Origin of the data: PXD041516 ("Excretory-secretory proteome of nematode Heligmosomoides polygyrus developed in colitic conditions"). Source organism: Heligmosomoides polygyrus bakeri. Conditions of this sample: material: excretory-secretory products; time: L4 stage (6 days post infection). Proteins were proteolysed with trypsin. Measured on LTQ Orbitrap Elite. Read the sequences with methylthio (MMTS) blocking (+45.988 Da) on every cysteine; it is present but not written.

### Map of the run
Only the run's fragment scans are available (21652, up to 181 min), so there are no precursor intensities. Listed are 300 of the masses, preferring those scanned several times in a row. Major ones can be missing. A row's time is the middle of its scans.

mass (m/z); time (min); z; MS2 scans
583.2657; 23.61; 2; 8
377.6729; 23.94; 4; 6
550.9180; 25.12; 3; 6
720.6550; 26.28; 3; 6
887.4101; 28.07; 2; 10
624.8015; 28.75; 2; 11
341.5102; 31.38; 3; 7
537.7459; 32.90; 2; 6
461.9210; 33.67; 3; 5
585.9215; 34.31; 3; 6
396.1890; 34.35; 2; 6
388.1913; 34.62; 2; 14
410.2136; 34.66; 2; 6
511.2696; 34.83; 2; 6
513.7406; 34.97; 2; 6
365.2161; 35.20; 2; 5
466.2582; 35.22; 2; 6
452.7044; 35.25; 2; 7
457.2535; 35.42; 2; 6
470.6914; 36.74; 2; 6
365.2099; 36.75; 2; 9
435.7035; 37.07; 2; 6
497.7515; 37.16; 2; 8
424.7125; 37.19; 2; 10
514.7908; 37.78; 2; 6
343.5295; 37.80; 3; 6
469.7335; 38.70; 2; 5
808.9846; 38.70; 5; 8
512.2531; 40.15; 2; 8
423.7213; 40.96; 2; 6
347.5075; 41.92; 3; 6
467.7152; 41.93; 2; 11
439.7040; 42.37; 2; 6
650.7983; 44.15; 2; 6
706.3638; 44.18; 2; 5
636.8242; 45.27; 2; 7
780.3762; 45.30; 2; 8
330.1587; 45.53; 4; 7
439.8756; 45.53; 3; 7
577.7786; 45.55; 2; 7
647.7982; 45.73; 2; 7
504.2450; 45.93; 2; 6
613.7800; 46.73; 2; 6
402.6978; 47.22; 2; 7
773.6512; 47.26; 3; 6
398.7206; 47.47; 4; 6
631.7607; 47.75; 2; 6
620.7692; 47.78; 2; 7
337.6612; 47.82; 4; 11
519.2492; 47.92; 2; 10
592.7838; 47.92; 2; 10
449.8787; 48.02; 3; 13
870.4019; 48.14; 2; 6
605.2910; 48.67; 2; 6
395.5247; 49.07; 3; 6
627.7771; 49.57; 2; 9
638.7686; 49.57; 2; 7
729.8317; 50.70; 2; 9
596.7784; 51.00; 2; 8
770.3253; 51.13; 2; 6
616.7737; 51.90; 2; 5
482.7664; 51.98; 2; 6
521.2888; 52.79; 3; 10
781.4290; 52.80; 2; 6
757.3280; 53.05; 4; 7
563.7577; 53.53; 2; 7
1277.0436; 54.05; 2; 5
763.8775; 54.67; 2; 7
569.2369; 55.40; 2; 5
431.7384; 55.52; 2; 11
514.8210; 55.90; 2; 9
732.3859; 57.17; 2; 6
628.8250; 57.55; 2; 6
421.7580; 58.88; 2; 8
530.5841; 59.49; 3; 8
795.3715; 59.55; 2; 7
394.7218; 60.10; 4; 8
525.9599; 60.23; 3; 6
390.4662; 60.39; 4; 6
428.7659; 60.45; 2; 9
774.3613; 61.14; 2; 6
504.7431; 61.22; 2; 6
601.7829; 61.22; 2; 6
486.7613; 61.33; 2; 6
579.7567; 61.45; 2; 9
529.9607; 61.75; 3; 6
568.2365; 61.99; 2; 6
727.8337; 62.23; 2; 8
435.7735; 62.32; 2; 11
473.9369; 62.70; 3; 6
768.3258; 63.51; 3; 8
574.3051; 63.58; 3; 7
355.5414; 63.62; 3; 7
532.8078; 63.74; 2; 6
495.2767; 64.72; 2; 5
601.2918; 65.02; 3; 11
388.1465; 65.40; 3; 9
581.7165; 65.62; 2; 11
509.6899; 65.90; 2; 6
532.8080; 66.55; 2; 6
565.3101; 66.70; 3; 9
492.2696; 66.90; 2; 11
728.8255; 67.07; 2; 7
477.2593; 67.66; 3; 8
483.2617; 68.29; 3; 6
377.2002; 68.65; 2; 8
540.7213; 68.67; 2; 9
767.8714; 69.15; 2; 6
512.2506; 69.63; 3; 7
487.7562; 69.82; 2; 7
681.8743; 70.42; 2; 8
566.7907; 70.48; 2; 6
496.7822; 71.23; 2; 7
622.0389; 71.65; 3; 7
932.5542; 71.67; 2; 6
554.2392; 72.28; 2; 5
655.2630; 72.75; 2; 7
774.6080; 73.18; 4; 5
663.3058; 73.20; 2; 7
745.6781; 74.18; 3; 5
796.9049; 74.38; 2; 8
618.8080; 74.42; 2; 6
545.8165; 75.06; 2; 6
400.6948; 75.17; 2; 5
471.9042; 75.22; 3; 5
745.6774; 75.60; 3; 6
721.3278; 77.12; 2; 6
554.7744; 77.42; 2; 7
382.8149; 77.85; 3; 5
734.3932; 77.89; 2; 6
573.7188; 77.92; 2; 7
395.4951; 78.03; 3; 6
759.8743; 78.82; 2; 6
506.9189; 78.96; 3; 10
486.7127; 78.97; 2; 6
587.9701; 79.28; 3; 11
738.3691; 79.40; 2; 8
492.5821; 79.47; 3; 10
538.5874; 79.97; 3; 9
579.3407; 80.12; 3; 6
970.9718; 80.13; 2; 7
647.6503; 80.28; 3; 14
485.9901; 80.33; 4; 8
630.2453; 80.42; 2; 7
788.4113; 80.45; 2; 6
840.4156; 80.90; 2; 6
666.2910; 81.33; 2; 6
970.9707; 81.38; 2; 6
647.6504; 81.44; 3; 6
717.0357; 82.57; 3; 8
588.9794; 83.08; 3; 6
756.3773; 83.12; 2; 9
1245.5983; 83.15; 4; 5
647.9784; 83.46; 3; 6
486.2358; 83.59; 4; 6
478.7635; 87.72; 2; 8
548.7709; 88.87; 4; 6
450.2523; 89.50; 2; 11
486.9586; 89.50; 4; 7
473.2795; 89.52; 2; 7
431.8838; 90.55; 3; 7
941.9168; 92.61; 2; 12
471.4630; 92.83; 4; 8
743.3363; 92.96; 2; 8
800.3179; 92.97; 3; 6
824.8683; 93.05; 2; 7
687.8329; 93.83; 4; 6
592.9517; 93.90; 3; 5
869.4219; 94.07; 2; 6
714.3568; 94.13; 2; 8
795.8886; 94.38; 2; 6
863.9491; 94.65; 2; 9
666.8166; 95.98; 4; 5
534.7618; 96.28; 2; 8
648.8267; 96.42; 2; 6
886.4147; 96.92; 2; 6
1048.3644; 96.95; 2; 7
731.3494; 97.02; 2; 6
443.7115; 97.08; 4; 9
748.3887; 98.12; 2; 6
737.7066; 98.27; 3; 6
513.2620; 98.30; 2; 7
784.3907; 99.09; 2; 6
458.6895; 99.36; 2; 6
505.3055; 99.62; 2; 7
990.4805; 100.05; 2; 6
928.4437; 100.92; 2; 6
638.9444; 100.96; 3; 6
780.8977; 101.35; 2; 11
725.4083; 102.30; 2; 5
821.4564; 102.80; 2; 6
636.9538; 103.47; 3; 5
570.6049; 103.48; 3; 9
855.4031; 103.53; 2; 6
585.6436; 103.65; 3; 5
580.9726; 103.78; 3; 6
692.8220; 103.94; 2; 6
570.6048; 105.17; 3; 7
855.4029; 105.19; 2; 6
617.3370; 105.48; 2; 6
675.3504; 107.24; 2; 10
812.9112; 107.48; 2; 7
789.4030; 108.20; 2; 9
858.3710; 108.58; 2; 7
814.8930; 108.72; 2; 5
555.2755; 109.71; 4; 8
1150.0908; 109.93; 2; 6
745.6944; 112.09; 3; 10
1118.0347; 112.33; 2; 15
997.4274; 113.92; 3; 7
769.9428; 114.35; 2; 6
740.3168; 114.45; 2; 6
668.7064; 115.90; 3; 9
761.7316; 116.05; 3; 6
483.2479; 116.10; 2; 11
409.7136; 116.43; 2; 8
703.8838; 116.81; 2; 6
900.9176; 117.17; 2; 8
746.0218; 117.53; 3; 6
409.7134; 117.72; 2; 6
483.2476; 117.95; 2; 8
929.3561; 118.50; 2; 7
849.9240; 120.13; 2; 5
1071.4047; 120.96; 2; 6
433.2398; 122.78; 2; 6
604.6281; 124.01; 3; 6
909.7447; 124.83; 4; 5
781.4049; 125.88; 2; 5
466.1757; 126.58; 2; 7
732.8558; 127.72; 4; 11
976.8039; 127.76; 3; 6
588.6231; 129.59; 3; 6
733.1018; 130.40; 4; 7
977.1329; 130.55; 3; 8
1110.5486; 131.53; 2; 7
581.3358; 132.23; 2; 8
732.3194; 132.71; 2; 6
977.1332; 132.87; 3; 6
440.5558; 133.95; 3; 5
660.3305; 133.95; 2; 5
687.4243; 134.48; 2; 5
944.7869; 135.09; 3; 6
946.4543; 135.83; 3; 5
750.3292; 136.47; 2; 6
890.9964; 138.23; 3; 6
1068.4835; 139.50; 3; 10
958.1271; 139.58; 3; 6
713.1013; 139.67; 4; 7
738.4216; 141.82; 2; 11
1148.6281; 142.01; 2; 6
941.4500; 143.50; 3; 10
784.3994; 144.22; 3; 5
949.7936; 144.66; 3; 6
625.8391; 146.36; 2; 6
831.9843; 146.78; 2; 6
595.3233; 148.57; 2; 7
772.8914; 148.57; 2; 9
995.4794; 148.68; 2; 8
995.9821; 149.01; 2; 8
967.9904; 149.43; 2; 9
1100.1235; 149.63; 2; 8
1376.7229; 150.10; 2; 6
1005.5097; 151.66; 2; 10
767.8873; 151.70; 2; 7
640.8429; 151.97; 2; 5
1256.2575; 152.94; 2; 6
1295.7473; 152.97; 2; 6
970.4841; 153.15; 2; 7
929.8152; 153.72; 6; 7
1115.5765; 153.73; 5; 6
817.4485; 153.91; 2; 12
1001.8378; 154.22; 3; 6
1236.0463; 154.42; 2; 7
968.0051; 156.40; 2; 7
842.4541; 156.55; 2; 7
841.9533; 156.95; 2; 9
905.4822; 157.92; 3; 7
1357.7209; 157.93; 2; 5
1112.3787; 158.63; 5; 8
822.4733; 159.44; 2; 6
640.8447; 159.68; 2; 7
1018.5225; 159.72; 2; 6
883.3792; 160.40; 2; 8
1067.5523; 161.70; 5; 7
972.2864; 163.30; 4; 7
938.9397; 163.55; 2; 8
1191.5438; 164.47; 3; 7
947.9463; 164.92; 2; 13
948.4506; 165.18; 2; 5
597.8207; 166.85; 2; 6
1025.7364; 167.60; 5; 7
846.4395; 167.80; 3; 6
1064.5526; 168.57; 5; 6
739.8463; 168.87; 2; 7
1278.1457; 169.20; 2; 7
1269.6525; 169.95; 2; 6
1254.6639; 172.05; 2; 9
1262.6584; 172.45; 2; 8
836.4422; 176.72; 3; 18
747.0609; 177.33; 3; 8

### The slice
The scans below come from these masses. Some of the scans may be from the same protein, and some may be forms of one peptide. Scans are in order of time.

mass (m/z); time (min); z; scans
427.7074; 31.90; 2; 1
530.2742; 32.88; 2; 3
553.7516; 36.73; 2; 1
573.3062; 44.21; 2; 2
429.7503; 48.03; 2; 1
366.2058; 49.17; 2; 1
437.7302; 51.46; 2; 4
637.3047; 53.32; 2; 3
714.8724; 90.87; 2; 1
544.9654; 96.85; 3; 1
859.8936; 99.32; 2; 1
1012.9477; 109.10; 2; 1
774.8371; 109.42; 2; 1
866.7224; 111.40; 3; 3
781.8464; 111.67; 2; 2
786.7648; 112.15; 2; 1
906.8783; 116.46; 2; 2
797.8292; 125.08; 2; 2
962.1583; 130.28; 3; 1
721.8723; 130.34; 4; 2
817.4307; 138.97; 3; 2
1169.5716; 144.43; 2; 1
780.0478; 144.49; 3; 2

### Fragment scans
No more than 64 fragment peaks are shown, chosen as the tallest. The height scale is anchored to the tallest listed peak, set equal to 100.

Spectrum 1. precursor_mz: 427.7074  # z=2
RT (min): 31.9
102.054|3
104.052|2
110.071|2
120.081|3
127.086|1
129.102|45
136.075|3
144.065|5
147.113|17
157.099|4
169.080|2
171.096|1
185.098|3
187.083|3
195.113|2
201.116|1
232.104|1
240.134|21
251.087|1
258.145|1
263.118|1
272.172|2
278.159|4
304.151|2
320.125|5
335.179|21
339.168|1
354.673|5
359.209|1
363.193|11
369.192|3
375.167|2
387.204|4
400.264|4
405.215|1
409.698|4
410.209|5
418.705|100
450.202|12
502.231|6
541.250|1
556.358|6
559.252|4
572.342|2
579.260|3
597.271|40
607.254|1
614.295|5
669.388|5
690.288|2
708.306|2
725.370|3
Fragment assignments: 418.705 -> p-H2O++, 129.102 -> y1-H2O, 597.271 -> y5, 240.134 -> b2-H2O, 335.179 -> y3, 147.113 -> y1, 450.202 -> y4, 363.193 -> y6++, 502.231 -> b4-H2O, 320.125 -> internal-FDG, 354.673 -> y6-NH3++, 387.204 -> b3-H2O, 559.252 -> b5-H2O, 120.081 -> imm. F, 102.054 -> a1, 725.370 -> y6, 579.260 -> y5-H2O, 690.288 -> b6-H2O, 708.306 -> b6, 104.052 -> imm. M, 405.215 -> b3, 258.145 -> b2
Top hit: EKFDGMK (98%)
Protein: Zinc metalloproteinase (HPBE_LOCUS23140, A0A183GKC3)

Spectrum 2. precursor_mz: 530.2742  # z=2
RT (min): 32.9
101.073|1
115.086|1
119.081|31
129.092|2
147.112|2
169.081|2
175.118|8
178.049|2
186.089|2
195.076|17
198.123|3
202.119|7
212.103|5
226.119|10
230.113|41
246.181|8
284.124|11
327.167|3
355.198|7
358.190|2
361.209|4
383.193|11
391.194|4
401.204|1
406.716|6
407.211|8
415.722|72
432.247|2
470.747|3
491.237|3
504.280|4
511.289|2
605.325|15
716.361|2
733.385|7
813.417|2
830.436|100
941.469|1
Fragment assignments: 830.436 -> y7, 415.722 -> y7++, 230.113 -> b2, 605.325 -> y5, 226.119 -> internal-QP, 407.211 -> y7-NH3++, 175.118 -> y1, 733.385 -> y6, 202.119 -> a2, 406.716 -> y7-H2O++, 212.103 -> b2-H2O, 504.280 -> y4, 391.194 -> y3, 470.747 -> y8-H2O++, 198.123 -> internal-QP-CO, 327.167 -> b3, 813.417 -> y7-NH3, 358.190 -> y6-H2O++, 716.361 -> y6-NH3, 941.469 -> y8-NH3
Top hit: TQPQTLTDR (99%)
Protein: Zinc metalloproteinase (HPBE_LOCUS23140, A0A183GKC3)

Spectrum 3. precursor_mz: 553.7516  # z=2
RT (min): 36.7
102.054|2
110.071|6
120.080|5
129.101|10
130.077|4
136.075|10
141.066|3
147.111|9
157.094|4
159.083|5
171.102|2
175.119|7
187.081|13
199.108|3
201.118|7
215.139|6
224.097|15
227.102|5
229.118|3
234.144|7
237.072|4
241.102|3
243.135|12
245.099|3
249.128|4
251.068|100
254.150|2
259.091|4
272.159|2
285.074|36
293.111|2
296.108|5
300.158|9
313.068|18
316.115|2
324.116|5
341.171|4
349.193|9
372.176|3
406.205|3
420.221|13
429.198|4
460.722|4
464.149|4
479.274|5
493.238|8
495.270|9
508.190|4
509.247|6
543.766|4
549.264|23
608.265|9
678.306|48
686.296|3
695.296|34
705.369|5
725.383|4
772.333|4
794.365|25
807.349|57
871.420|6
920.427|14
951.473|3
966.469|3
Fragment assignments: 807.349 -> y7, 678.306 -> y6, 549.264 -> y5, 920.427 -> y8, 420.221 -> y4, 300.158 -> b3, 175.119 -> y1, 460.722 -> y8++, 429.198 -> b4, 372.176 -> internal-IEE, 102.054 -> imm. E, 272.159 -> a3
Top hit: ADIEEEASSR (99%)
Protein: Zinc metalloproteinase (HPBE_LOCUS23140, A0A183GKC3)

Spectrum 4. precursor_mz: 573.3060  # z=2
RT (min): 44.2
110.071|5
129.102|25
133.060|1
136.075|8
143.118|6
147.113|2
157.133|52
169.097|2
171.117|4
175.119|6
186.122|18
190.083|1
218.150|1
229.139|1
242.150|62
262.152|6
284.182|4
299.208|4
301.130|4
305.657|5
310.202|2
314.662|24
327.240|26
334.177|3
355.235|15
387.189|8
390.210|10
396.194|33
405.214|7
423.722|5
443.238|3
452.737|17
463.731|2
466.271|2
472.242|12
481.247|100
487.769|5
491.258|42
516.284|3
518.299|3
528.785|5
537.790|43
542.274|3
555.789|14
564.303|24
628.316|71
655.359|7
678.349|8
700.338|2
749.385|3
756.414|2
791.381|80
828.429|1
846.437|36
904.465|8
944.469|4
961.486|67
Fragment assignments: 481.247 -> y8++, 791.381 -> y6, 628.316 -> y5, 961.486 -> y8, 242.150 -> b3, 157.133 -> a2, 537.790 -> y9++, 491.258 -> y4, 396.194 -> y6++, 327.240 -> a4, 314.662 -> y5++, 564.303 -> p-H2O++, 452.737 -> y7++, 355.235 -> b4, 472.242 -> y8-H2O++, 390.210 -> y3, 387.189 -> y6-H2O++, 904.465 -> y7, 136.075 -> imm. Y, 655.359 -> b6, 175.119 -> y1, 262.152 -> y2, 110.071 -> imm. H, 305.657 -> y5-H2O++, 528.785 -> y9-H2O++, 944.469 -> y8-NH3, 301.130 -> internal-YH, 334.177 -> internal-GLY, 518.299 -> b5
Top hit: ALGLYHTQSR (99%)
Protein: Zinc metalloproteinase (HPBE_LOCUS23140, A0A183GKC3)

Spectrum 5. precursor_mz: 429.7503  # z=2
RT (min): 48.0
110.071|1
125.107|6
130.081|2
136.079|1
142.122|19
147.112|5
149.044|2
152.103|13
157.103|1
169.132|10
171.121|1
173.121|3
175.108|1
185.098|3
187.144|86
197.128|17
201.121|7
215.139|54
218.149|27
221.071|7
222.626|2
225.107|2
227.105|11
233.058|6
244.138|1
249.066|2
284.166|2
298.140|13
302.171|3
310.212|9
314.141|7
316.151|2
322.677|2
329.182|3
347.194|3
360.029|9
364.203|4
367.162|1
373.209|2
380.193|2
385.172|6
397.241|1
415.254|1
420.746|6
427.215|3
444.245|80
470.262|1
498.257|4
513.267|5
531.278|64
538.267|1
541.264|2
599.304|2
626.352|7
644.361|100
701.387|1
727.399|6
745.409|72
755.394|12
Fragment assignments: 644.361 -> y6, 187.144 -> a2, 444.245 -> y4, 745.409 -> y7, 531.278 -> y5, 215.139 -> b2, 218.149 -> y2, 197.128 -> b2-H2O, 298.140 -> internal-PEA, 227.105 -> internal-PE, 310.212 -> b3-H2O, 626.352 -> y6-H2O, 201.121 -> y2-NH3, 727.399 -> y7-H2O, 420.746 -> p-H2O++, 385.172 -> internal-SPEA, 513.267 -> y5-H2O, 147.112 -> y1, 364.203 -> y7-H2O++, 347.194 -> y3, 427.215 -> y4-NH3, 329.182 -> y3-H2O, 302.171 -> internal-TLS, 373.209 -> y7++, 222.626 -> y4++, 397.241 -> b4-H2O, 415.254 -> b4
Top hit: LTLSPEAK (99%)
Protein: Zinc metalloproteinase (HPBE_LOCUS23140, A0A183GKC3)

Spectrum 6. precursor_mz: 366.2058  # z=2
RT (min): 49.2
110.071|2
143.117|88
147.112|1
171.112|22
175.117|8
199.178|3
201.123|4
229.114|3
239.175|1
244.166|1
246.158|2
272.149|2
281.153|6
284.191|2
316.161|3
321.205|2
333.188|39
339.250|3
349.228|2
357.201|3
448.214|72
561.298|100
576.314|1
Fragment assignments: 561.298 -> y5, 143.117 -> a2, 448.214 -> y4, 333.188 -> y3, 171.112 -> b2, 175.117 -> y1, 281.153 -> y5++, 357.201 -> p-H2O++, 316.161 -> y3-NH3, 246.158 -> y2, 272.149 -> y5-H2O++
Top hit: GLLDSAR (99%)
Protein: a variant or close relative of Zinc metalloproteinase (HPBE_LOCUS23140, A0A183GKC3)

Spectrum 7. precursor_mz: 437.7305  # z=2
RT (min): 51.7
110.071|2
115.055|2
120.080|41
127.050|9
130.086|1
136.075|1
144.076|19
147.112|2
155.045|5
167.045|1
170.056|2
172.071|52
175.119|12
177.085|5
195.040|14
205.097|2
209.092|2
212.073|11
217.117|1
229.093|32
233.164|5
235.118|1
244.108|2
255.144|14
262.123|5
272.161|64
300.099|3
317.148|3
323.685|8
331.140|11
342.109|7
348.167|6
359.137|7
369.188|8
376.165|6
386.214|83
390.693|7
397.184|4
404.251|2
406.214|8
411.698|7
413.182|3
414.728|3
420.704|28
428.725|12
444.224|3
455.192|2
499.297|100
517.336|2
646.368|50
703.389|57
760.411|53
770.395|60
Fragment assignments: 499.297 -> y4, 386.214 -> y3, 703.389 -> y6, 760.411 -> y7, 172.071 -> b2, 646.368 -> y5, 120.080 -> imm. F, 229.093 -> b3, 144.076 -> a2, 255.144 -> y2-NH3, 428.725 -> p-H2O++, 175.119 -> y1, 369.188 -> y3-NH3, 323.685 -> y5++, 359.137 -> b4-NH3, 376.165 -> b4, 348.167 -> a4, 155.045 -> b2-NH3, 205.097 -> internal-GF
Top hit: NGGFLNPR (99%)
Protein: Zinc metalloproteinase (HPBE_LOCUS23140, A0A183GKC3)

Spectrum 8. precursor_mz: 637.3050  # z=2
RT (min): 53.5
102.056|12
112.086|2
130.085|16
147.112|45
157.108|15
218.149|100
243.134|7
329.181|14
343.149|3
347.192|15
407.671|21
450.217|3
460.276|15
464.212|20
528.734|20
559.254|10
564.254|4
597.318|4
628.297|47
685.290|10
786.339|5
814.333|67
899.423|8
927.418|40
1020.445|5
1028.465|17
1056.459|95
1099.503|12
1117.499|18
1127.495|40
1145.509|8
Fragment assignments: 218.149 -> y2, 1056.459 -> b10, 814.333 -> b8, 628.297 -> p-H2O++, 147.112 -> y1, 1127.495 -> b11, 927.418 -> b9, 407.671 -> b8++, 528.734 -> b10++, 464.212 -> b9++, 1117.499 -> y11, 1028.465 -> a10, 130.085 -> y1-NH3, 347.192 -> y3, 460.276 -> y4, 329.181 -> y3-H2O, 1099.503 -> a11, 102.056 -> imm. E, 685.290 -> b7, 559.254 -> y11++, 899.423 -> a9, 243.134 -> internal-EL, 786.339 -> a8, 1020.445 -> y10, 564.254 -> b11++, 343.149 -> b7++, 112.086 -> imm. R-NH3
Top hit: RPPGCGAELEAK (99%)
Protein: Zinc metalloproteinase (HPBE_LOCUS23140, A0A183GKC3)

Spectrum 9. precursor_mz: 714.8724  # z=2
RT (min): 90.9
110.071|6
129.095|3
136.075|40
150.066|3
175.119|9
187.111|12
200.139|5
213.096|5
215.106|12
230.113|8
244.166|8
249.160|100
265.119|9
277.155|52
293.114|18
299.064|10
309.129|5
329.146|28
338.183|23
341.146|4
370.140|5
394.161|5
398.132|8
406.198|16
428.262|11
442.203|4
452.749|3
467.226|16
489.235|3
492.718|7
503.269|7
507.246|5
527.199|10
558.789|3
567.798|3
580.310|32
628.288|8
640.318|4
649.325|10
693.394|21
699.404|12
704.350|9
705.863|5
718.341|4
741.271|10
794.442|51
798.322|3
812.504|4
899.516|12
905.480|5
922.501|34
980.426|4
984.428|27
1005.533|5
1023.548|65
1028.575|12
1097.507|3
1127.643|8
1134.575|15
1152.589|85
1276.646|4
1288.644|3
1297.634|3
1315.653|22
Fragment assignments: 249.160 -> a2, 1152.589 -> y9, 1023.548 -> y8, 277.155 -> b2, 794.442 -> y6, 136.075 -> imm. Y, 922.501 -> y7, 580.310 -> y4, 338.183 -> y2, 1315.653 -> y10, 693.394 -> y5, 293.114 -> internal-YE, 406.198 -> b3, 467.226 -> y3, 1134.575 -> y9-H2O, 649.325 -> y10-H2O++, 175.119 -> y1, 265.119 -> internal-YE-CO, 230.113 -> internal-TQ, 503.269 -> y8-H2O++, 394.161 -> internal-YET, 705.863 -> p-H2O++, 1005.533 -> y8-H2O, 905.480 -> y7-NH3, 507.246 -> b4, 718.341 -> b6-H2O, 489.235 -> b4-H2O, 1297.634 -> y10-H2O, 567.798 -> y9-H2O++, 452.749 -> y7-H2O++
Top hit: IYETQTILEYR (99%)
Protein: Zinc metalloproteinase (HPBE_LOCUS23140, A0A183GKC3)

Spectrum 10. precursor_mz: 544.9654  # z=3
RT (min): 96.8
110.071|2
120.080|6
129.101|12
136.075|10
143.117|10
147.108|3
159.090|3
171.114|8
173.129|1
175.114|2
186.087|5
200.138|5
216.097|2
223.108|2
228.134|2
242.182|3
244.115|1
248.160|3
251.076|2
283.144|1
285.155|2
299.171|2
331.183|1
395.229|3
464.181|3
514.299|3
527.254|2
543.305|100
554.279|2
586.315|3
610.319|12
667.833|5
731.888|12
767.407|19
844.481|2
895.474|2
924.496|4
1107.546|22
Fragment assignments: 1107.546 -> y9, 767.407 -> y13++, 610.319 -> y5, 129.101 -> y1-H2O, 731.888 -> y12++, 143.117 -> a2, 171.114 -> b2, 120.080 -> imm. F, 924.496 -> b8, 248.160 -> y2, 159.090 -> imm. W, 395.229 -> y3, 895.474 -> y7, 554.279 -> y9++, 299.171 -> internal-ANI, 285.155 -> b3
Top hit: VANIKPDWVSQFTK (99%)
Protein: Zinc metalloproteinase (HPBE_LOCUS23140, A0A183GKC3)

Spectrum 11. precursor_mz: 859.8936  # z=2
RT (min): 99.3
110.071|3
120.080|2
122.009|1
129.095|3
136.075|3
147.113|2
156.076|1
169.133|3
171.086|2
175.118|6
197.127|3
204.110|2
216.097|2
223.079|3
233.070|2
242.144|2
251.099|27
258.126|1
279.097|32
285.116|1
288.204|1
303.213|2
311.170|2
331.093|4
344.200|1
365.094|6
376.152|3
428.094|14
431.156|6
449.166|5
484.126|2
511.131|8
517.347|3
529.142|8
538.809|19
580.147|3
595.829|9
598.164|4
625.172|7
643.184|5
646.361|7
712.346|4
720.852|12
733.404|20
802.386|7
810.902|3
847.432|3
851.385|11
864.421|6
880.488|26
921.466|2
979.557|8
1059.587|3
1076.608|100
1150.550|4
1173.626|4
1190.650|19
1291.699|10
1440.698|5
Fragment assignments: 1076.608 -> y9, 279.097 -> b2, 880.488 -> y7, 538.809 -> y9++, 1190.650 -> y10, 428.094 -> b3, 720.852 -> y12++, 851.385 -> p-NH3++, 1291.699 -> y11, 595.829 -> y10++, 979.557 -> y8, 511.131 -> b4-H2O, 529.142 -> b4, 625.172 -> b5-H2O, 802.386 -> y13++, 175.118 -> y1, 365.094 -> internal-CTN, 1440.698 -> y12, 643.184 -> b5, 1173.626 -> y10-NH3, 517.347 -> y4, 197.127 -> internal-PV, 169.133 -> internal-PV-CO, 136.075 -> imm. Y, 1059.587 -> y9-NH3, 216.097 -> internal-TN, 303.213 -> y2, 311.170 -> internal-NPV, 120.080 -> imm. F
Top hit: DYCTNPVFSETLKR (99%)
Protein: Zinc metalloproteinase (HPBE_LOCUS23140, A0A183GKC3)

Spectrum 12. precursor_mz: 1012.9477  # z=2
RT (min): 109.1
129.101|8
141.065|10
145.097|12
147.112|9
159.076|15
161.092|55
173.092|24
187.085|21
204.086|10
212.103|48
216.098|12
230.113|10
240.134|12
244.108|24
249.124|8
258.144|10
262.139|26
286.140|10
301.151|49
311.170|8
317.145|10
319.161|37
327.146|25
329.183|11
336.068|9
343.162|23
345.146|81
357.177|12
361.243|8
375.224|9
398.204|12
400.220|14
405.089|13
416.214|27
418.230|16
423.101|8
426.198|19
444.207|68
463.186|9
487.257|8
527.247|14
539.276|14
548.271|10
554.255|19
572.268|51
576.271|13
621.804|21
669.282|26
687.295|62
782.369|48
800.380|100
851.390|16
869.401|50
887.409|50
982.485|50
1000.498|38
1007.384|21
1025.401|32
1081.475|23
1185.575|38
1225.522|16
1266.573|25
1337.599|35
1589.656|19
Fragment assignments: 800.380 -> b8, 345.146 -> b4, 444.207 -> b5, 687.295 -> b7, 161.092 -> y2, 572.268 -> b6, 887.409 -> b9, 869.401 -> b9-H2O, 982.485 -> b10-H2O, 301.151 -> y4-H2O, 782.369 -> b8-H2O, 212.103 -> internal-GTA-H2O, 1185.575 -> b12, 1000.498 -> b10, 319.161 -> y4, 1025.401 -> y11, 416.214 -> a5, 669.282 -> b7-H2O, 262.139 -> y3, 173.092 -> internal-TA, 343.162 -> internal-VQD, 1007.384 -> y11-H2O, 426.198 -> b5-H2O, 554.255 -> b6-H2O, 1589.656 -> b16-H2O, 418.230 -> y5, 1225.522 -> y13, 159.076 -> b2, 400.220 -> y5-H2O, 216.098 -> b3, 357.177 -> internal-EVQ, 240.134 -> internal-SLG-H2O, 145.097 -> internal-TA-CO, 329.183 -> internal-VGTA, 230.113 -> internal-GTA, 258.144 -> internal-SLG, 141.065 -> b2-H2O, 286.140 -> internal-GEV, 317.145 -> a4, 336.068 -> internal-GCE, 423.101 -> internal-GCES, 487.257 -> y6-H2O
Top hit: TGGEVQDLSLGQGCESVGTAA (99%)
Protein: a variant or close relative of Zinc metalloproteinase (HPBE_LOCUS23140, A0A183GKC3)

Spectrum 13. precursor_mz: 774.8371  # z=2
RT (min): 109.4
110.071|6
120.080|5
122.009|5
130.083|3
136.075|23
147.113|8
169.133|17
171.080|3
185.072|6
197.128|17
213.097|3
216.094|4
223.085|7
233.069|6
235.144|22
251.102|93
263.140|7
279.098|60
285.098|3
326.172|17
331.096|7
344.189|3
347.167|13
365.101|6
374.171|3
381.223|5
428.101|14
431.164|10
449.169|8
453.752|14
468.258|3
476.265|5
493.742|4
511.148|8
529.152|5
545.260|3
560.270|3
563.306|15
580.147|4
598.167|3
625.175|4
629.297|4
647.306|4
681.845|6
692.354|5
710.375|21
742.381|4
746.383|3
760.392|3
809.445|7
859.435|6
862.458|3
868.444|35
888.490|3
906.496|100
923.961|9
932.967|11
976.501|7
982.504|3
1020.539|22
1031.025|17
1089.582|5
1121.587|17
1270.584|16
Fragment assignments: 906.496 -> y8, 251.102 -> a2, 279.098 -> b2, 136.075 -> imm. Y, 1020.539 -> y9, 710.375 -> y6, 1121.587 -> y10, 169.133 -> internal-PV-CO, 197.128 -> internal-PV, 1270.584 -> y11, 563.306 -> y5, 428.101 -> b3, 453.752 -> y8++, 147.113 -> y1, 809.445 -> y7, 120.080 -> imm. F, 647.306 -> internal-PVFSES, 625.175 -> b5-H2O, 888.490 -> y8-H2O, 560.270 -> internal-PVFSE
Top hit: DYCTNPVFSESLK (99%)
Protein: a variant or close relative of Zinc metalloproteinase (HPBE_LOCUS23140, A0A183GKC3)

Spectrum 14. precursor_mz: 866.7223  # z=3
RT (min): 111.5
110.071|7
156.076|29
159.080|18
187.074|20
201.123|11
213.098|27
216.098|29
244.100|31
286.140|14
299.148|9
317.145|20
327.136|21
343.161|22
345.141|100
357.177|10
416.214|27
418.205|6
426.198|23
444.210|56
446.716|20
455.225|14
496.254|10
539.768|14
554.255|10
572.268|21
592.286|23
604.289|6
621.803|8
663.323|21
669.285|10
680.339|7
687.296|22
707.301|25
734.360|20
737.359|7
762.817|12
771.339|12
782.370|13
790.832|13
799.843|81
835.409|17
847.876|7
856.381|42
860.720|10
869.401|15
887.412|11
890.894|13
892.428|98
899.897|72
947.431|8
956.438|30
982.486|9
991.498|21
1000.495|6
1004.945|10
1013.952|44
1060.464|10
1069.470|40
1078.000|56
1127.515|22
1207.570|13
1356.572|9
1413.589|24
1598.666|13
Compared with scan 12, the neutral mass is about 573.26 Da heavier. The peaks in common include that scan's b3, b4, b5, b6, b7, b9 and b10. Shifted by that mass: scan 12's y2 to 734.360 (y7 here), y3 to 835.409 (y8 here), y4 to 892.428 (y9 here), y5 to 991.498 (y10 here), y11 to 1598.666 (y16 here).
Fragment assignments: 345.141 -> b4, 892.428 -> y9, 799.843 -> y16++, 899.897 -> y18++, 444.210 -> b5, 1013.952 -> y20++, 856.381 -> y17++, 1069.470 -> y21-NH3++, 956.438 -> y19++, 156.076 -> y1, 216.098 -> b3, 213.098 -> y2, 416.214 -> a5, 707.301 -> y14++, 1413.589 -> y14, 426.198 -> b5-H2O, 592.286 -> y5, 343.161 -> internal-VQD, 687.296 -> b7, 1127.515 -> y22++, 991.498 -> y10, 663.323 -> y6, 572.268 -> b6, 446.716 -> y9++, 317.145 -> a4, 734.360 -> y7, 835.409 -> y8, 869.401 -> b9-H2O, 539.768 -> y11++, 286.140 -> internal-GEV, 455.225 -> y4, 782.370 -> b8-H2O, 1598.666 -> y16, 890.894 -> y18-H2O++, 790.832 -> y16-H2O++, 1207.570 -> y12, 762.817 -> y15-NH3++, 201.123 -> internal-LS, 887.412 -> b9, 496.254 -> y10++, 554.255 -> b6-H2O, 357.177 -> internal-EVQ, 860.720 -> p-H2O+++, 1004.945 -> y20-H2O++, 669.285 -> b7-H2O, 982.486 -> b10-H2O, 1356.572 -> y13, 947.431 -> y19-H2O++, 110.071 -> imm. H, 847.876 -> y17-NH3++, 604.289 -> y12++, 418.205 -> y8++, 1000.495 -> b10
Top hit: TGGEVQDLSLGQGCESVGTAAHELGH (99%)
Protein: a variant or close relative of Zinc metalloproteinase (HPBE_LOCUS23140, A0A183GKC3)

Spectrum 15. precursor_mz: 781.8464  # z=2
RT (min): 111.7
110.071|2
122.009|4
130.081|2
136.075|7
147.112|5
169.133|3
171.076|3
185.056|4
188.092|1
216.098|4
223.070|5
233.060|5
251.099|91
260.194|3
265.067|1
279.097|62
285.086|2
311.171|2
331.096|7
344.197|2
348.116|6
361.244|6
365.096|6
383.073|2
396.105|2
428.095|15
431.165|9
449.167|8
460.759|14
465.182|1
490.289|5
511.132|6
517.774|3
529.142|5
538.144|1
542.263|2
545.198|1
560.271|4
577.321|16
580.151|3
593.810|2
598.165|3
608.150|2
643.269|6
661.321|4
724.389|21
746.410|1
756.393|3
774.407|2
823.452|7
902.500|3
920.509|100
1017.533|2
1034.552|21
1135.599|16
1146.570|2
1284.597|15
Against scan 11, this peptide measures about 156.09 Da lighter. The peaks in common include that scan's b2, b3 and b4. Moved by the same mass, divided by the ion's charge: scan 11's y4 to 361.244 (y3 here), y7 to 724.389 (y6 here), y8 to 823.452 (y7 here), y9 to 920.509 (y8 here), y9++ to 460.759 (y8++ here).
Fragment assignments: 920.509 -> y8, 251.099 -> a2, 279.097 -> b2, 1034.552 -> y9, 724.389 -> y6, 1135.599 -> y10, 577.321 -> y5, 428.095 -> b3, 1284.597 -> y11, 460.759 -> y8++, 823.452 -> y7, 136.075 -> imm. Y, 511.132 -> b4-H2O, 365.096 -> internal-CTN, 361.244 -> y3, 147.112 -> y1, 529.142 -> b4, 490.289 -> y4, 661.321 -> internal-PVFSET, 560.271 -> internal-PVFSE, 216.098 -> internal-TN, 902.500 -> y8-H2O, 260.194 -> y2, 517.774 -> y9++, 344.197 -> internal-PVF, 1017.533 -> y9-NH3, 311.171 -> internal-NPV
Top hit: DYCTNPVFSETLK (99%)
Protein: Zinc metalloproteinase (HPBE_LOCUS23140, A0A183GKC3)

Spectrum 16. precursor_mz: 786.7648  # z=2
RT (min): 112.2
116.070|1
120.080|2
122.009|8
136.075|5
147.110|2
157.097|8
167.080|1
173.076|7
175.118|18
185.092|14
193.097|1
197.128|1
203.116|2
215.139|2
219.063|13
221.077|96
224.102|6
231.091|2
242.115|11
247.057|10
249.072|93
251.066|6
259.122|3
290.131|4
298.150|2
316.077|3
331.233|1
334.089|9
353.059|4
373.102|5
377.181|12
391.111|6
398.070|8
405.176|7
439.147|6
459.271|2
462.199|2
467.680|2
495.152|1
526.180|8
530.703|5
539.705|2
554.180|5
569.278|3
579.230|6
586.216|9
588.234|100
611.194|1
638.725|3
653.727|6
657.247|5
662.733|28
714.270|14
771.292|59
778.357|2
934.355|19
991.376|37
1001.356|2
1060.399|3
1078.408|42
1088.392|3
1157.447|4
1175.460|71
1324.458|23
Fragment assignments: 588.234 -> y11++, 221.077 -> a2, 249.072 -> b2, 1175.460 -> y11, 771.292 -> y7, 1078.408 -> y10, 991.376 -> y9, 662.733 -> y12++, 1324.458 -> y12, 934.355 -> y8, 175.118 -> y1, 185.092 -> internal-PS, 714.270 -> y6, 219.063 -> internal-CP-CO, 242.115 -> internal-PSG, 247.057 -> internal-CP, 586.216 -> y4, 334.089 -> internal-CPS, 157.097 -> internal-PS-CO, 122.009 -> a1, 398.070 -> b3, 405.176 -> internal-PSGY, 579.230 -> y11-H2O++, 224.102 -> internal-PSG-H2O, 439.147 -> y3, 391.111 -> internal-CPSG, 653.727 -> y12-H2O++, 136.075 -> imm. Y, 530.703 -> y10-H2O++, 657.247 -> y5, 1157.447 -> y11-H2O, 1060.399 -> y10-H2O, 316.077 -> internal-CPS-H2O, 539.705 -> y10++, 467.680 -> y8++, 120.080 -> imm. F, 462.199 -> internal-PSGYG, 167.080 -> internal-PS-H2O
Top hit: CVCPSGYGGAFCDR (99%)
Protein: a variant or close relative of Zinc metalloproteinase (HPBE_LOCUS23140, A0A183GKC3)

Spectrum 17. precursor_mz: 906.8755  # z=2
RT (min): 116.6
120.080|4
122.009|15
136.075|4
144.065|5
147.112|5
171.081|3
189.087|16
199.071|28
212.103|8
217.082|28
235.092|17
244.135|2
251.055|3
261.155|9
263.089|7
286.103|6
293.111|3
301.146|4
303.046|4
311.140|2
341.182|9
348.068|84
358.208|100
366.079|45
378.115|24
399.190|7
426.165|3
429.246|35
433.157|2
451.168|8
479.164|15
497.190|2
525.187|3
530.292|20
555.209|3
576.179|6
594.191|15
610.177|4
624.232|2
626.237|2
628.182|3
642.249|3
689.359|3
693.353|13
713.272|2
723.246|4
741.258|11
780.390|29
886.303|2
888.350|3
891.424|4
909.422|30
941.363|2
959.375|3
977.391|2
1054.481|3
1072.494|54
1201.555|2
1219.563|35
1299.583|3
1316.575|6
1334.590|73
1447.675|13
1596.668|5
Fragment assignments: 358.208 -> y3, 348.068 -> b3-H2O, 1334.590 -> y11, 1072.494 -> y9, 366.079 -> b3, 1219.563 -> y10, 429.246 -> y4, 780.390 -> y7, 199.071 -> b2-H2O, 217.082 -> b2, 378.115 -> internal-CID, 530.292 -> y5, 235.092 -> internal-CI-CO, 189.087 -> a2, 594.191 -> b5, 479.164 -> b4, 1447.675 -> y12, 693.353 -> y6, 741.258 -> b6, 261.155 -> y2, 341.182 -> y3-NH3, 212.103 -> internal-PN, 451.168 -> a4, 263.089 -> internal-CI, 576.179 -> b5-H2O, 1316.575 -> y11-H2O, 1596.668 -> y13, 147.112 -> y1, 120.080 -> imm. F, 136.075 -> imm. Y, 891.424 -> y8-H2O, 723.246 -> b6-H2O, 555.209 -> internal-DFYE, 293.111 -> internal-YE, 525.187 -> internal-CIDF, 426.165 -> internal-DFY, 1054.481 -> y9-H2O, 311.140 -> internal-FY, 1201.555 -> y10-H2O, 886.303 -> b7-H2O
Top hit: DTCIDFYESYTAPNK (99%)
Protein: Zinc metalloproteinase (HPBE_LOCUS23140, A0A183GKC3)

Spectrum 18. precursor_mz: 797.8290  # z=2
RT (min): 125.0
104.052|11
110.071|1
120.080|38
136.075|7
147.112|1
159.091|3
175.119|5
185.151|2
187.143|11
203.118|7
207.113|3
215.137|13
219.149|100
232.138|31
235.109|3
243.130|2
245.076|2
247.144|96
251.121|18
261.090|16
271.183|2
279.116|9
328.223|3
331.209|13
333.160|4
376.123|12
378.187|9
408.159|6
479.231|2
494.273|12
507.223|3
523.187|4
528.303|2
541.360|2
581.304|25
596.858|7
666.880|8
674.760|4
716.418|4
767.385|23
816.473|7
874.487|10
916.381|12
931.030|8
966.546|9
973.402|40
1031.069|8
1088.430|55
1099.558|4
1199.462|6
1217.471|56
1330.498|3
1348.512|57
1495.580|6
Fragment assignments: 219.149 -> a2, 247.144 -> b2, 1348.512 -> y11, 1217.471 -> y10, 1088.430 -> y9, 973.402 -> y8, 120.080 -> imm. F, 232.138 -> y2, 581.304 -> y5, 767.385 -> y6, 251.121 -> internal-FM-CO, 261.090 -> internal-ME, 331.209 -> y3, 494.273 -> y4, 916.381 -> y7, 104.052 -> imm. M, 279.116 -> internal-FM, 378.187 -> b3, 136.075 -> imm. Y, 1199.462 -> y10-H2O, 1495.580 -> y12, 408.159 -> internal-FME, 175.119 -> y1, 674.760 -> y11++, 523.187 -> internal-FMED, 507.223 -> b4, 159.091 -> imm. W, 1330.498 -> y11-H2O, 479.231 -> a4, 245.076 -> internal-ED
Top hit: VFMEDGCWSYVGR (99%)
Protein: Zinc metalloproteinase (HPBE_LOCUS23140, A0A183GKC3)

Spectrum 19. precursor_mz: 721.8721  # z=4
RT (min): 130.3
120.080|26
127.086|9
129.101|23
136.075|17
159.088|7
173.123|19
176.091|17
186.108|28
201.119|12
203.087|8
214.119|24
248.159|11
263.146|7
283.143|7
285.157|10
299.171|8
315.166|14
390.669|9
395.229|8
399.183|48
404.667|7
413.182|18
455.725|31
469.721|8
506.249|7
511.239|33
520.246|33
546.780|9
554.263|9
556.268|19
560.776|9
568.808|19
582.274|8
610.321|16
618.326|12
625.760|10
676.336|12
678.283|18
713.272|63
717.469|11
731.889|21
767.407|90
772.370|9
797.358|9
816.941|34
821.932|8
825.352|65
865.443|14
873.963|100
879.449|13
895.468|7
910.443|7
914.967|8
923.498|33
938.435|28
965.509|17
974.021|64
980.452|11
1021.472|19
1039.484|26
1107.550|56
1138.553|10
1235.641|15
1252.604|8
Compared with scan 10, the neutral mass is about 1251.58 Da heavier. Shared peaks include that scan's y2, y3, y5, y7, y9, y12++ and y13++.
Fragment assignments: 873.963 -> y15++, 767.407 -> y13++, 825.352 -> b6, 974.021 -> y17++, 1107.550 -> y9, 816.941 -> y14++, 511.239 -> b8-H2O++, 923.498 -> y16++, 520.246 -> b8++, 938.435 -> b7, 120.080 -> imm. F, 1039.484 -> b8, 214.119 -> internal-VN, 129.101 -> y1-H2O, 731.889 -> y12++, 1021.472 -> b8-H2O, 678.283 -> b5, 413.182 -> b6++, 136.075 -> imm. Y, 965.509 -> y17-NH3++, 610.321 -> y5, 1235.641 -> y10, 865.443 -> y15-NH3++, 315.166 -> internal-TVN, 676.336 -> b11++, 618.326 -> y10++, 248.159 -> y2, 1138.553 -> b9, 285.157 -> internal-NVA, 560.776 -> b9-H2O++, 797.358 -> a6, 395.229 -> y3, 469.721 -> b7++, 299.171 -> internal-ANI, 1252.604 -> b10, 895.468 -> y7, 910.443 -> a7, 404.667 -> b6-NH3++
Top hit: YDRDQFITVNVANIKPDWVSQFTK (99%)
Protein: Zinc metalloproteinase (HPBE_LOCUS23140, A0A183GKC3)

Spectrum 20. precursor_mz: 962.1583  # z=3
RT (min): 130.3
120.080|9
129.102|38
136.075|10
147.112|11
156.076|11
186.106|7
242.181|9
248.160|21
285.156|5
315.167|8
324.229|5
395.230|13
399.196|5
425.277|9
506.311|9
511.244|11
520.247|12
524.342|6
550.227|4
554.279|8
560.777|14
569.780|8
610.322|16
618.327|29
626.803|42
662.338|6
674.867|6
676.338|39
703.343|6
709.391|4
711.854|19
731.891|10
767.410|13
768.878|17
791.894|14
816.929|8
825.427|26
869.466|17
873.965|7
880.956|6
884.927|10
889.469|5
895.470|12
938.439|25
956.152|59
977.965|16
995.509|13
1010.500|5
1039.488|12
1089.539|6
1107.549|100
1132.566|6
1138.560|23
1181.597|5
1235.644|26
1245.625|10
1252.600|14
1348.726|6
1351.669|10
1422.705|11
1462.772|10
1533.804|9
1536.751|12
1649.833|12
Same neutral mass as scan 19, in a different charge state and at about the same time. Recurring here: scan 19's y5, y7, y9, y10, y10++, y12++, y13++ and y15++.
Fragment assignments: 1107.549 -> y9, 956.152 -> p-H2O+++, 626.803 -> b10++, 676.338 -> b11++, 129.102 -> y1-H2O, 618.327 -> y10++, 825.427 -> b14++, 1235.644 -> y10, 938.439 -> b7, 1138.560 -> b9, 248.160 -> y2, 711.854 -> b12++, 768.878 -> b13++, 869.466 -> y22+++, 610.322 -> y5, 1252.600 -> b10, 560.777 -> b9-H2O++, 995.509 -> b17++, 767.410 -> y13++, 395.230 -> y3, 1649.833 -> b14, 1536.751 -> b13, 895.470 -> y7, 520.247 -> b8++, 1039.488 -> b8, 147.112 -> y1, 1422.705 -> b12, 511.244 -> b8-H2O++, 1351.669 -> b11, 731.891 -> y12++, 1462.772 -> y12, 136.075 -> imm. Y, 1245.625 -> b21++, 1533.804 -> y13, 120.080 -> imm. F, 569.780 -> b9++, 554.279 -> y9++, 315.167 -> internal-TVN, 873.965 -> y15++, 703.343 -> b12-NH3++, 1089.539 -> y9-H2O, 674.867 -> y11++, 1348.726 -> y11, 880.956 -> b15-NH3++, 285.156 -> internal-NVA, 1010.500 -> y8, 1181.597 -> b20++, 889.469 -> b15++, 709.391 -> y6, 550.227 -> b4
Top hit: YDRDQFITVNVANIKPDWVSQFTK (99%)
Protein: Zinc metalloproteinase (HPBE_LOCUS23140, A0A183GKC3)

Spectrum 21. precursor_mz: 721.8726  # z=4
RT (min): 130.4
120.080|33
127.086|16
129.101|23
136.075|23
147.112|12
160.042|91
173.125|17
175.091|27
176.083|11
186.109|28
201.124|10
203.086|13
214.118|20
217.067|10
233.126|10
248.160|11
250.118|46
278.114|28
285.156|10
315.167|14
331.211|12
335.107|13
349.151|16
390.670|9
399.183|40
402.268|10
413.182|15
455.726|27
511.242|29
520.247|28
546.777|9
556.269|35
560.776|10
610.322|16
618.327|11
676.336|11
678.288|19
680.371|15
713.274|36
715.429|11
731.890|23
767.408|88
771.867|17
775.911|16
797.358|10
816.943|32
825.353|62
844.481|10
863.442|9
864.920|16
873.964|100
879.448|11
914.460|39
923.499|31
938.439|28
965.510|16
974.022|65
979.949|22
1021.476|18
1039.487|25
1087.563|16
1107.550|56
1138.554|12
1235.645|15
Same precursor as scan 19 and at about the same time. Recurring here: that scan's y10, y10++, y12++, y13++, y14++, y15++, y16++ and y17++.
Fragment assignments: 873.964 -> y15++, 767.408 -> y13++, 974.022 -> y17++, 825.353 -> b6, 1107.550 -> y9, 120.080 -> imm. F, 816.943 -> y14++, 923.499 -> y16++, 511.242 -> b8-H2O++, 520.247 -> b8++, 938.439 -> b7, 1039.487 -> b8, 129.101 -> y1-H2O, 731.890 -> y12++, 136.075 -> imm. Y, 214.118 -> internal-VN, 678.288 -> b5, 1021.476 -> b8-H2O, 610.322 -> y5, 965.510 -> y17-NH3++, 1235.645 -> y10, 413.182 -> b6++, 315.167 -> internal-TVN, 1138.554 -> b9, 147.112 -> y1, 618.327 -> y10++, 248.160 -> y2, 676.336 -> b11++, 285.156 -> internal-NVA, 201.124 -> internal-TV, 560.776 -> b9-H2O++, 797.358 -> a6
Top hit: YDRDQFITVNVANIKPDWVSQFTK (99%)
Protein: Zinc metalloproteinase (HPBE_LOCUS23140, A0A183GKC3)

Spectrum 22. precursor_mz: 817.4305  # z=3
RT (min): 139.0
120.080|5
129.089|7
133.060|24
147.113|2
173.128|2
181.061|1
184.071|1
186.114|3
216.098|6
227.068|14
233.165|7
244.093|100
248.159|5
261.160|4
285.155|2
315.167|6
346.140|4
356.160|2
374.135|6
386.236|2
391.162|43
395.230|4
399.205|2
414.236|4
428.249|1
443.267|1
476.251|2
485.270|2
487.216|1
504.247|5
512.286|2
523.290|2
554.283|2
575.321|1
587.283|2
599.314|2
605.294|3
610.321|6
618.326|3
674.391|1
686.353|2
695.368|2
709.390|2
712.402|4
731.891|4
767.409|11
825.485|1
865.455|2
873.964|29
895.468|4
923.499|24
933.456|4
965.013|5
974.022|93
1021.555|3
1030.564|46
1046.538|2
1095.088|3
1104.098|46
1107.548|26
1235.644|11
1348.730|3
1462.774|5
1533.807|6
Against scan 20, this peptide measures about 434.18 Da lighter. The peaks in common include that scan's y10, y10++, y11, y12, y12++, y13, y13++ and y15++. Moved by the same mass: scan 20's b7 to 504.247 (b4 here), b8 to 605.294 (b5 here).
Fragment assignments: 244.093 -> b2, 974.022 -> y17++, 1030.564 -> y18++, 1104.098 -> y19++, 391.162 -> b3, 873.964 -> y15++, 1107.548 -> y9, 923.499 -> y16++, 227.068 -> b2-NH3, 767.409 -> y13++, 1235.644 -> y10, 233.165 -> internal-FI-CO, 216.098 -> a2, 374.135 -> b3-NH3, 315.167 -> internal-TVN, 1533.807 -> y13, 610.321 -> y5, 248.159 -> y2, 965.013 -> y17-H2O++, 120.080 -> imm. F, 504.247 -> b4, 1462.774 -> y12, 895.468 -> y7, 395.230 -> y3, 414.236 -> internal-TVNV, 731.891 -> y12++, 261.160 -> internal-FI, 1095.088 -> y19-H2O++, 1021.555 -> y18-H2O++, 618.326 -> y10++, 1348.730 -> y11, 605.294 -> b5, 476.251 -> a4, 587.283 -> b5-H2O, 147.113 -> y1, 285.155 -> internal-NVA, 865.455 -> y15-NH3++, 554.283 -> y9++, 709.390 -> y6, 686.353 -> b6-H2O, 523.290 -> y4, 428.249 -> internal-ITVN, 487.216 -> b4-NH3
Top hit: DQFITVNVANIKPDWVSQFTK (99%)
Protein: Zinc metalloproteinase (HPBE_LOCUS23140, A0A183GKC3)

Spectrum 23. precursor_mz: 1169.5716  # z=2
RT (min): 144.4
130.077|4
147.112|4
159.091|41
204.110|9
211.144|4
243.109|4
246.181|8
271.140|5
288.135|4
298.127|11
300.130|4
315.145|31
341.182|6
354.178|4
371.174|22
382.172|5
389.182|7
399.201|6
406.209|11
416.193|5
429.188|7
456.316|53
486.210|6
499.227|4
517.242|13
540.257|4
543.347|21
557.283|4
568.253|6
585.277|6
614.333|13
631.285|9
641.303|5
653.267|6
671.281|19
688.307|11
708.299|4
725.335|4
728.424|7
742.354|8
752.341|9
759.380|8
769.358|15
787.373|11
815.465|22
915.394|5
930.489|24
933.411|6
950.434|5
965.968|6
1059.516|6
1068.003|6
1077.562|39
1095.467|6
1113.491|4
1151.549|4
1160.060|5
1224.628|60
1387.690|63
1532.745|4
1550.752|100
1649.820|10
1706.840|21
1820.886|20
Fragment assignments: 1550.752 -> y13, 1387.690 -> y12, 1224.628 -> y11, 456.316 -> y4, 159.091 -> imm. W, 1077.562 -> y10, 315.145 -> internal-WQ, 930.489 -> y9, 815.465 -> y8, 371.174 -> b3-H2O, 1706.840 -> y15, 543.347 -> y5, 1820.886 -> y16, 671.281 -> b6-NH3, 769.358 -> b7-H2O, 517.242 -> b4, 787.373 -> b7, 688.307 -> b6, 1649.820 -> y14, 631.285 -> b5, 759.380 -> a7, 246.181 -> y2, 728.424 -> y7, 429.188 -> internal-WQN, 389.182 -> b3, 1068.003 -> y18++, 1059.516 -> y18-NH3++, 399.201 -> internal-QNGV, 933.411 -> b8-NH3, 486.210 -> internal-WQNG, 965.968 -> y17-H2O++, 271.140 -> internal-NGV, 1160.060 -> p-H2O++, 416.193 -> internal-TWQ, 950.434 -> b8, 243.109 -> internal-QN, 300.130 -> internal-QNG, 211.144 -> internal-PL, 1113.491 -> b9, 1532.745 -> y13-H2O, 499.227 -> b4-H2O, 288.135 -> internal-TW, 147.112 -> y1
Top hit: TTWQNGVYYFFDSNASPLVK with an M+1 precursor (90%)
Protein: a variant or close relative of Zinc metalloproteinase (HPBE_LOCUS23140, A0A183GKC3)

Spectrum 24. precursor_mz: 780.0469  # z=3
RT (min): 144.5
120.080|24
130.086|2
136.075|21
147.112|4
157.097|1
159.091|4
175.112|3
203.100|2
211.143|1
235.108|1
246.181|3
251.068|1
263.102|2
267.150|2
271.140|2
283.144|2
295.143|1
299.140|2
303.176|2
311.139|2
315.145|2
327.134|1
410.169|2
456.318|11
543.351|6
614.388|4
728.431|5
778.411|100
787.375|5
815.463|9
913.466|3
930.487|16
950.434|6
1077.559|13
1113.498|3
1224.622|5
Fragment assignments: 120.080 -> imm. F, 136.075 -> imm. Y, 930.487 -> y9, 1077.559 -> y10, 456.318 -> y4, 815.463 -> y8, 950.434 -> b8, 543.351 -> y5, 1224.622 -> y11, 787.375 -> b7, 728.431 -> y7, 614.388 -> y6, 147.112 -> y1, 159.091 -> imm. W, 1113.498 -> b9, 913.466 -> y9-NH3, 246.181 -> y2, 267.150 -> internal-FF-CO, 130.086 -> y1-NH3, 283.144 -> internal-YF-CO, 299.140 -> internal-YY-CO, 263.102 -> internal-FD, 410.169 -> internal-FFD, 315.145 -> internal-WQ, 271.140 -> internal-NGV, 311.139 -> internal-YF, 203.100 -> b2, 327.134 -> internal-YY, 211.143 -> internal-PL, 295.143 -> internal-FF, 235.108 -> internal-FD-CO, 157.097 -> internal-GV
Top hit: TTWQNGVYYFFDSNASPLVK with an M+1 precursor (99%)
Protein: a variant or close relative of Zinc metalloproteinase (HPBE_LOCUS23140, A0A183GKC3)

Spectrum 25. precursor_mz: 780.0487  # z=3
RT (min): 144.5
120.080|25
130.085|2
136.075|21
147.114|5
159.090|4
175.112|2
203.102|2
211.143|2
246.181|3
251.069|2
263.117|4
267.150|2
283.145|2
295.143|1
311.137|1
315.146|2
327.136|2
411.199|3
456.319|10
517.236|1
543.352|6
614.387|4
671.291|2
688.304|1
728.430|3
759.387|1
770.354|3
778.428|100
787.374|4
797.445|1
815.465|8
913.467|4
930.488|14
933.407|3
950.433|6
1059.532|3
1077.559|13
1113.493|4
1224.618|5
Fragment assignments: 120.080 -> imm. F, 136.075 -> imm. Y, 930.488 -> y9, 1077.559 -> y10, 456.319 -> y4, 815.465 -> y8, 543.352 -> y5, 950.433 -> b8, 1224.618 -> y11, 147.114 -> y1, 787.374 -> b7, 614.387 -> y6, 913.467 -> y9-NH3, 159.090 -> imm. W, 1113.493 -> b9, 728.430 -> y7, 770.354 -> b7-NH3, 1059.532 -> y10-H2O, 933.407 -> b8-NH3, 246.181 -> y2, 267.150 -> internal-FF-CO, 327.136 -> internal-YY, 283.145 -> internal-YF-CO, 315.146 -> internal-WQ, 211.143 -> internal-PL, 203.102 -> b2, 130.085 -> y1-NH3, 517.236 -> b4, 311.137 -> internal-YF, 797.445 -> y8-H2O, 295.143 -> internal-FF, 688.304 -> b6
Top hit: TTWQNGVYYFFDSNASPLVK with an M+1 precursor (99%)
Protein: a variant or close relative of Zinc metalloproteinase (HPBE_LOCUS23140, A0A183GKC3)

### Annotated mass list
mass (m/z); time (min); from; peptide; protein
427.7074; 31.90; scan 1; EKFDGMK; Zinc metalloproteinase (A0A183GKC3)
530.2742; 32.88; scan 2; TQPQTLTDR; Zinc metalloproteinase (A0A183GKC3)
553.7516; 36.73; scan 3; ADIEEEASSR; Zinc metalloproteinase (A0A183GKC3)
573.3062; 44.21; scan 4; ALGLYHTQSR; Zinc metalloproteinase (A0A183GKC3)
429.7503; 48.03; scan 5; LTLSPEAK; Zinc metalloproteinase (A0A183GKC3)
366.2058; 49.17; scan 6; GLLDSAR; a variant or close relative of Zinc metalloproteinase (A0A183GKC3)
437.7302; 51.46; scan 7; NGGFLNPR; Zinc metalloproteinase (A0A183GKC3)
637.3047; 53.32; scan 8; RPPGCGAELEAK; Zinc metalloproteinase (A0A183GKC3)
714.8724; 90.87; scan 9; IYETQTILEYR; Zinc metalloproteinase (A0A183GKC3)
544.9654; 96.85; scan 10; VANIKPDWVSQFTK; Zinc metalloproteinase (A0A183GKC3)
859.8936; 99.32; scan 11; DYCTNPVFSETLKR; Zinc metalloproteinase (A0A183GKC3)
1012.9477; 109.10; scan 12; TGGEVQDLSLGQGCESVGTAA; a variant or close relative of Zinc metalloproteinase (A0A183GKC3)
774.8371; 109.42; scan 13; DYCTNPVFSESLK; a variant or close relative of Zinc metalloproteinase (A0A183GKC3)
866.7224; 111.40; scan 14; TGGEVQDLSLGQGCESVGTAAHELGH; a variant or close relative of Zinc metalloproteinase (A0A183GKC3)
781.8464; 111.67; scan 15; DYCTNPVFSETLK; Zinc metalloproteinase (A0A183GKC3)
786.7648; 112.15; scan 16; CVCPSGYGGAFCDR; a variant or close relative of Zinc metalloproteinase (A0A183GKC3)
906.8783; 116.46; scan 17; DTCIDFYESYTAPNK; Zinc metalloproteinase (A0A183GKC3)
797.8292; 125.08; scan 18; VFMEDGCWSYVGR; Zinc metalloproteinase (A0A183GKC3)
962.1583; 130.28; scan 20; YDRDQFITVNVANIKPDWVSQFTK; Zinc metalloproteinase (A0A183GKC3)
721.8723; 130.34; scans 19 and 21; YDRDQFITVNVANIKPDWVSQFTK; Zinc metalloproteinase (A0A183GKC3)
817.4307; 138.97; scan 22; DQFITVNVANIKPDWVSQFTK; Zinc metalloproteinase (A0A183GKC3)
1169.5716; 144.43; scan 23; TTWQNGVYYFFDSNASPLVK with an M+1 precursor; a variant or close relative of Zinc metalloproteinase (A0A183GKC3)
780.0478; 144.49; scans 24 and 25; TTWQNGVYYFFDSNASPLVK with an M+1 precursor; a variant or close relative of Zinc metalloproteinase (A0A183GKC3)

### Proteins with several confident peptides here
- Scans 1, 2, 3, 4, 5, 6, 7, 8, 9, 10, 11, 12, 13, 14, 15, 16, 17, 18, 19, 20, 21, 22, 23, 24 and 25: 21 peptides of Zinc metalloproteinase (HPBE_LOCUS23140, A0A183GKC3) or of its close relatives.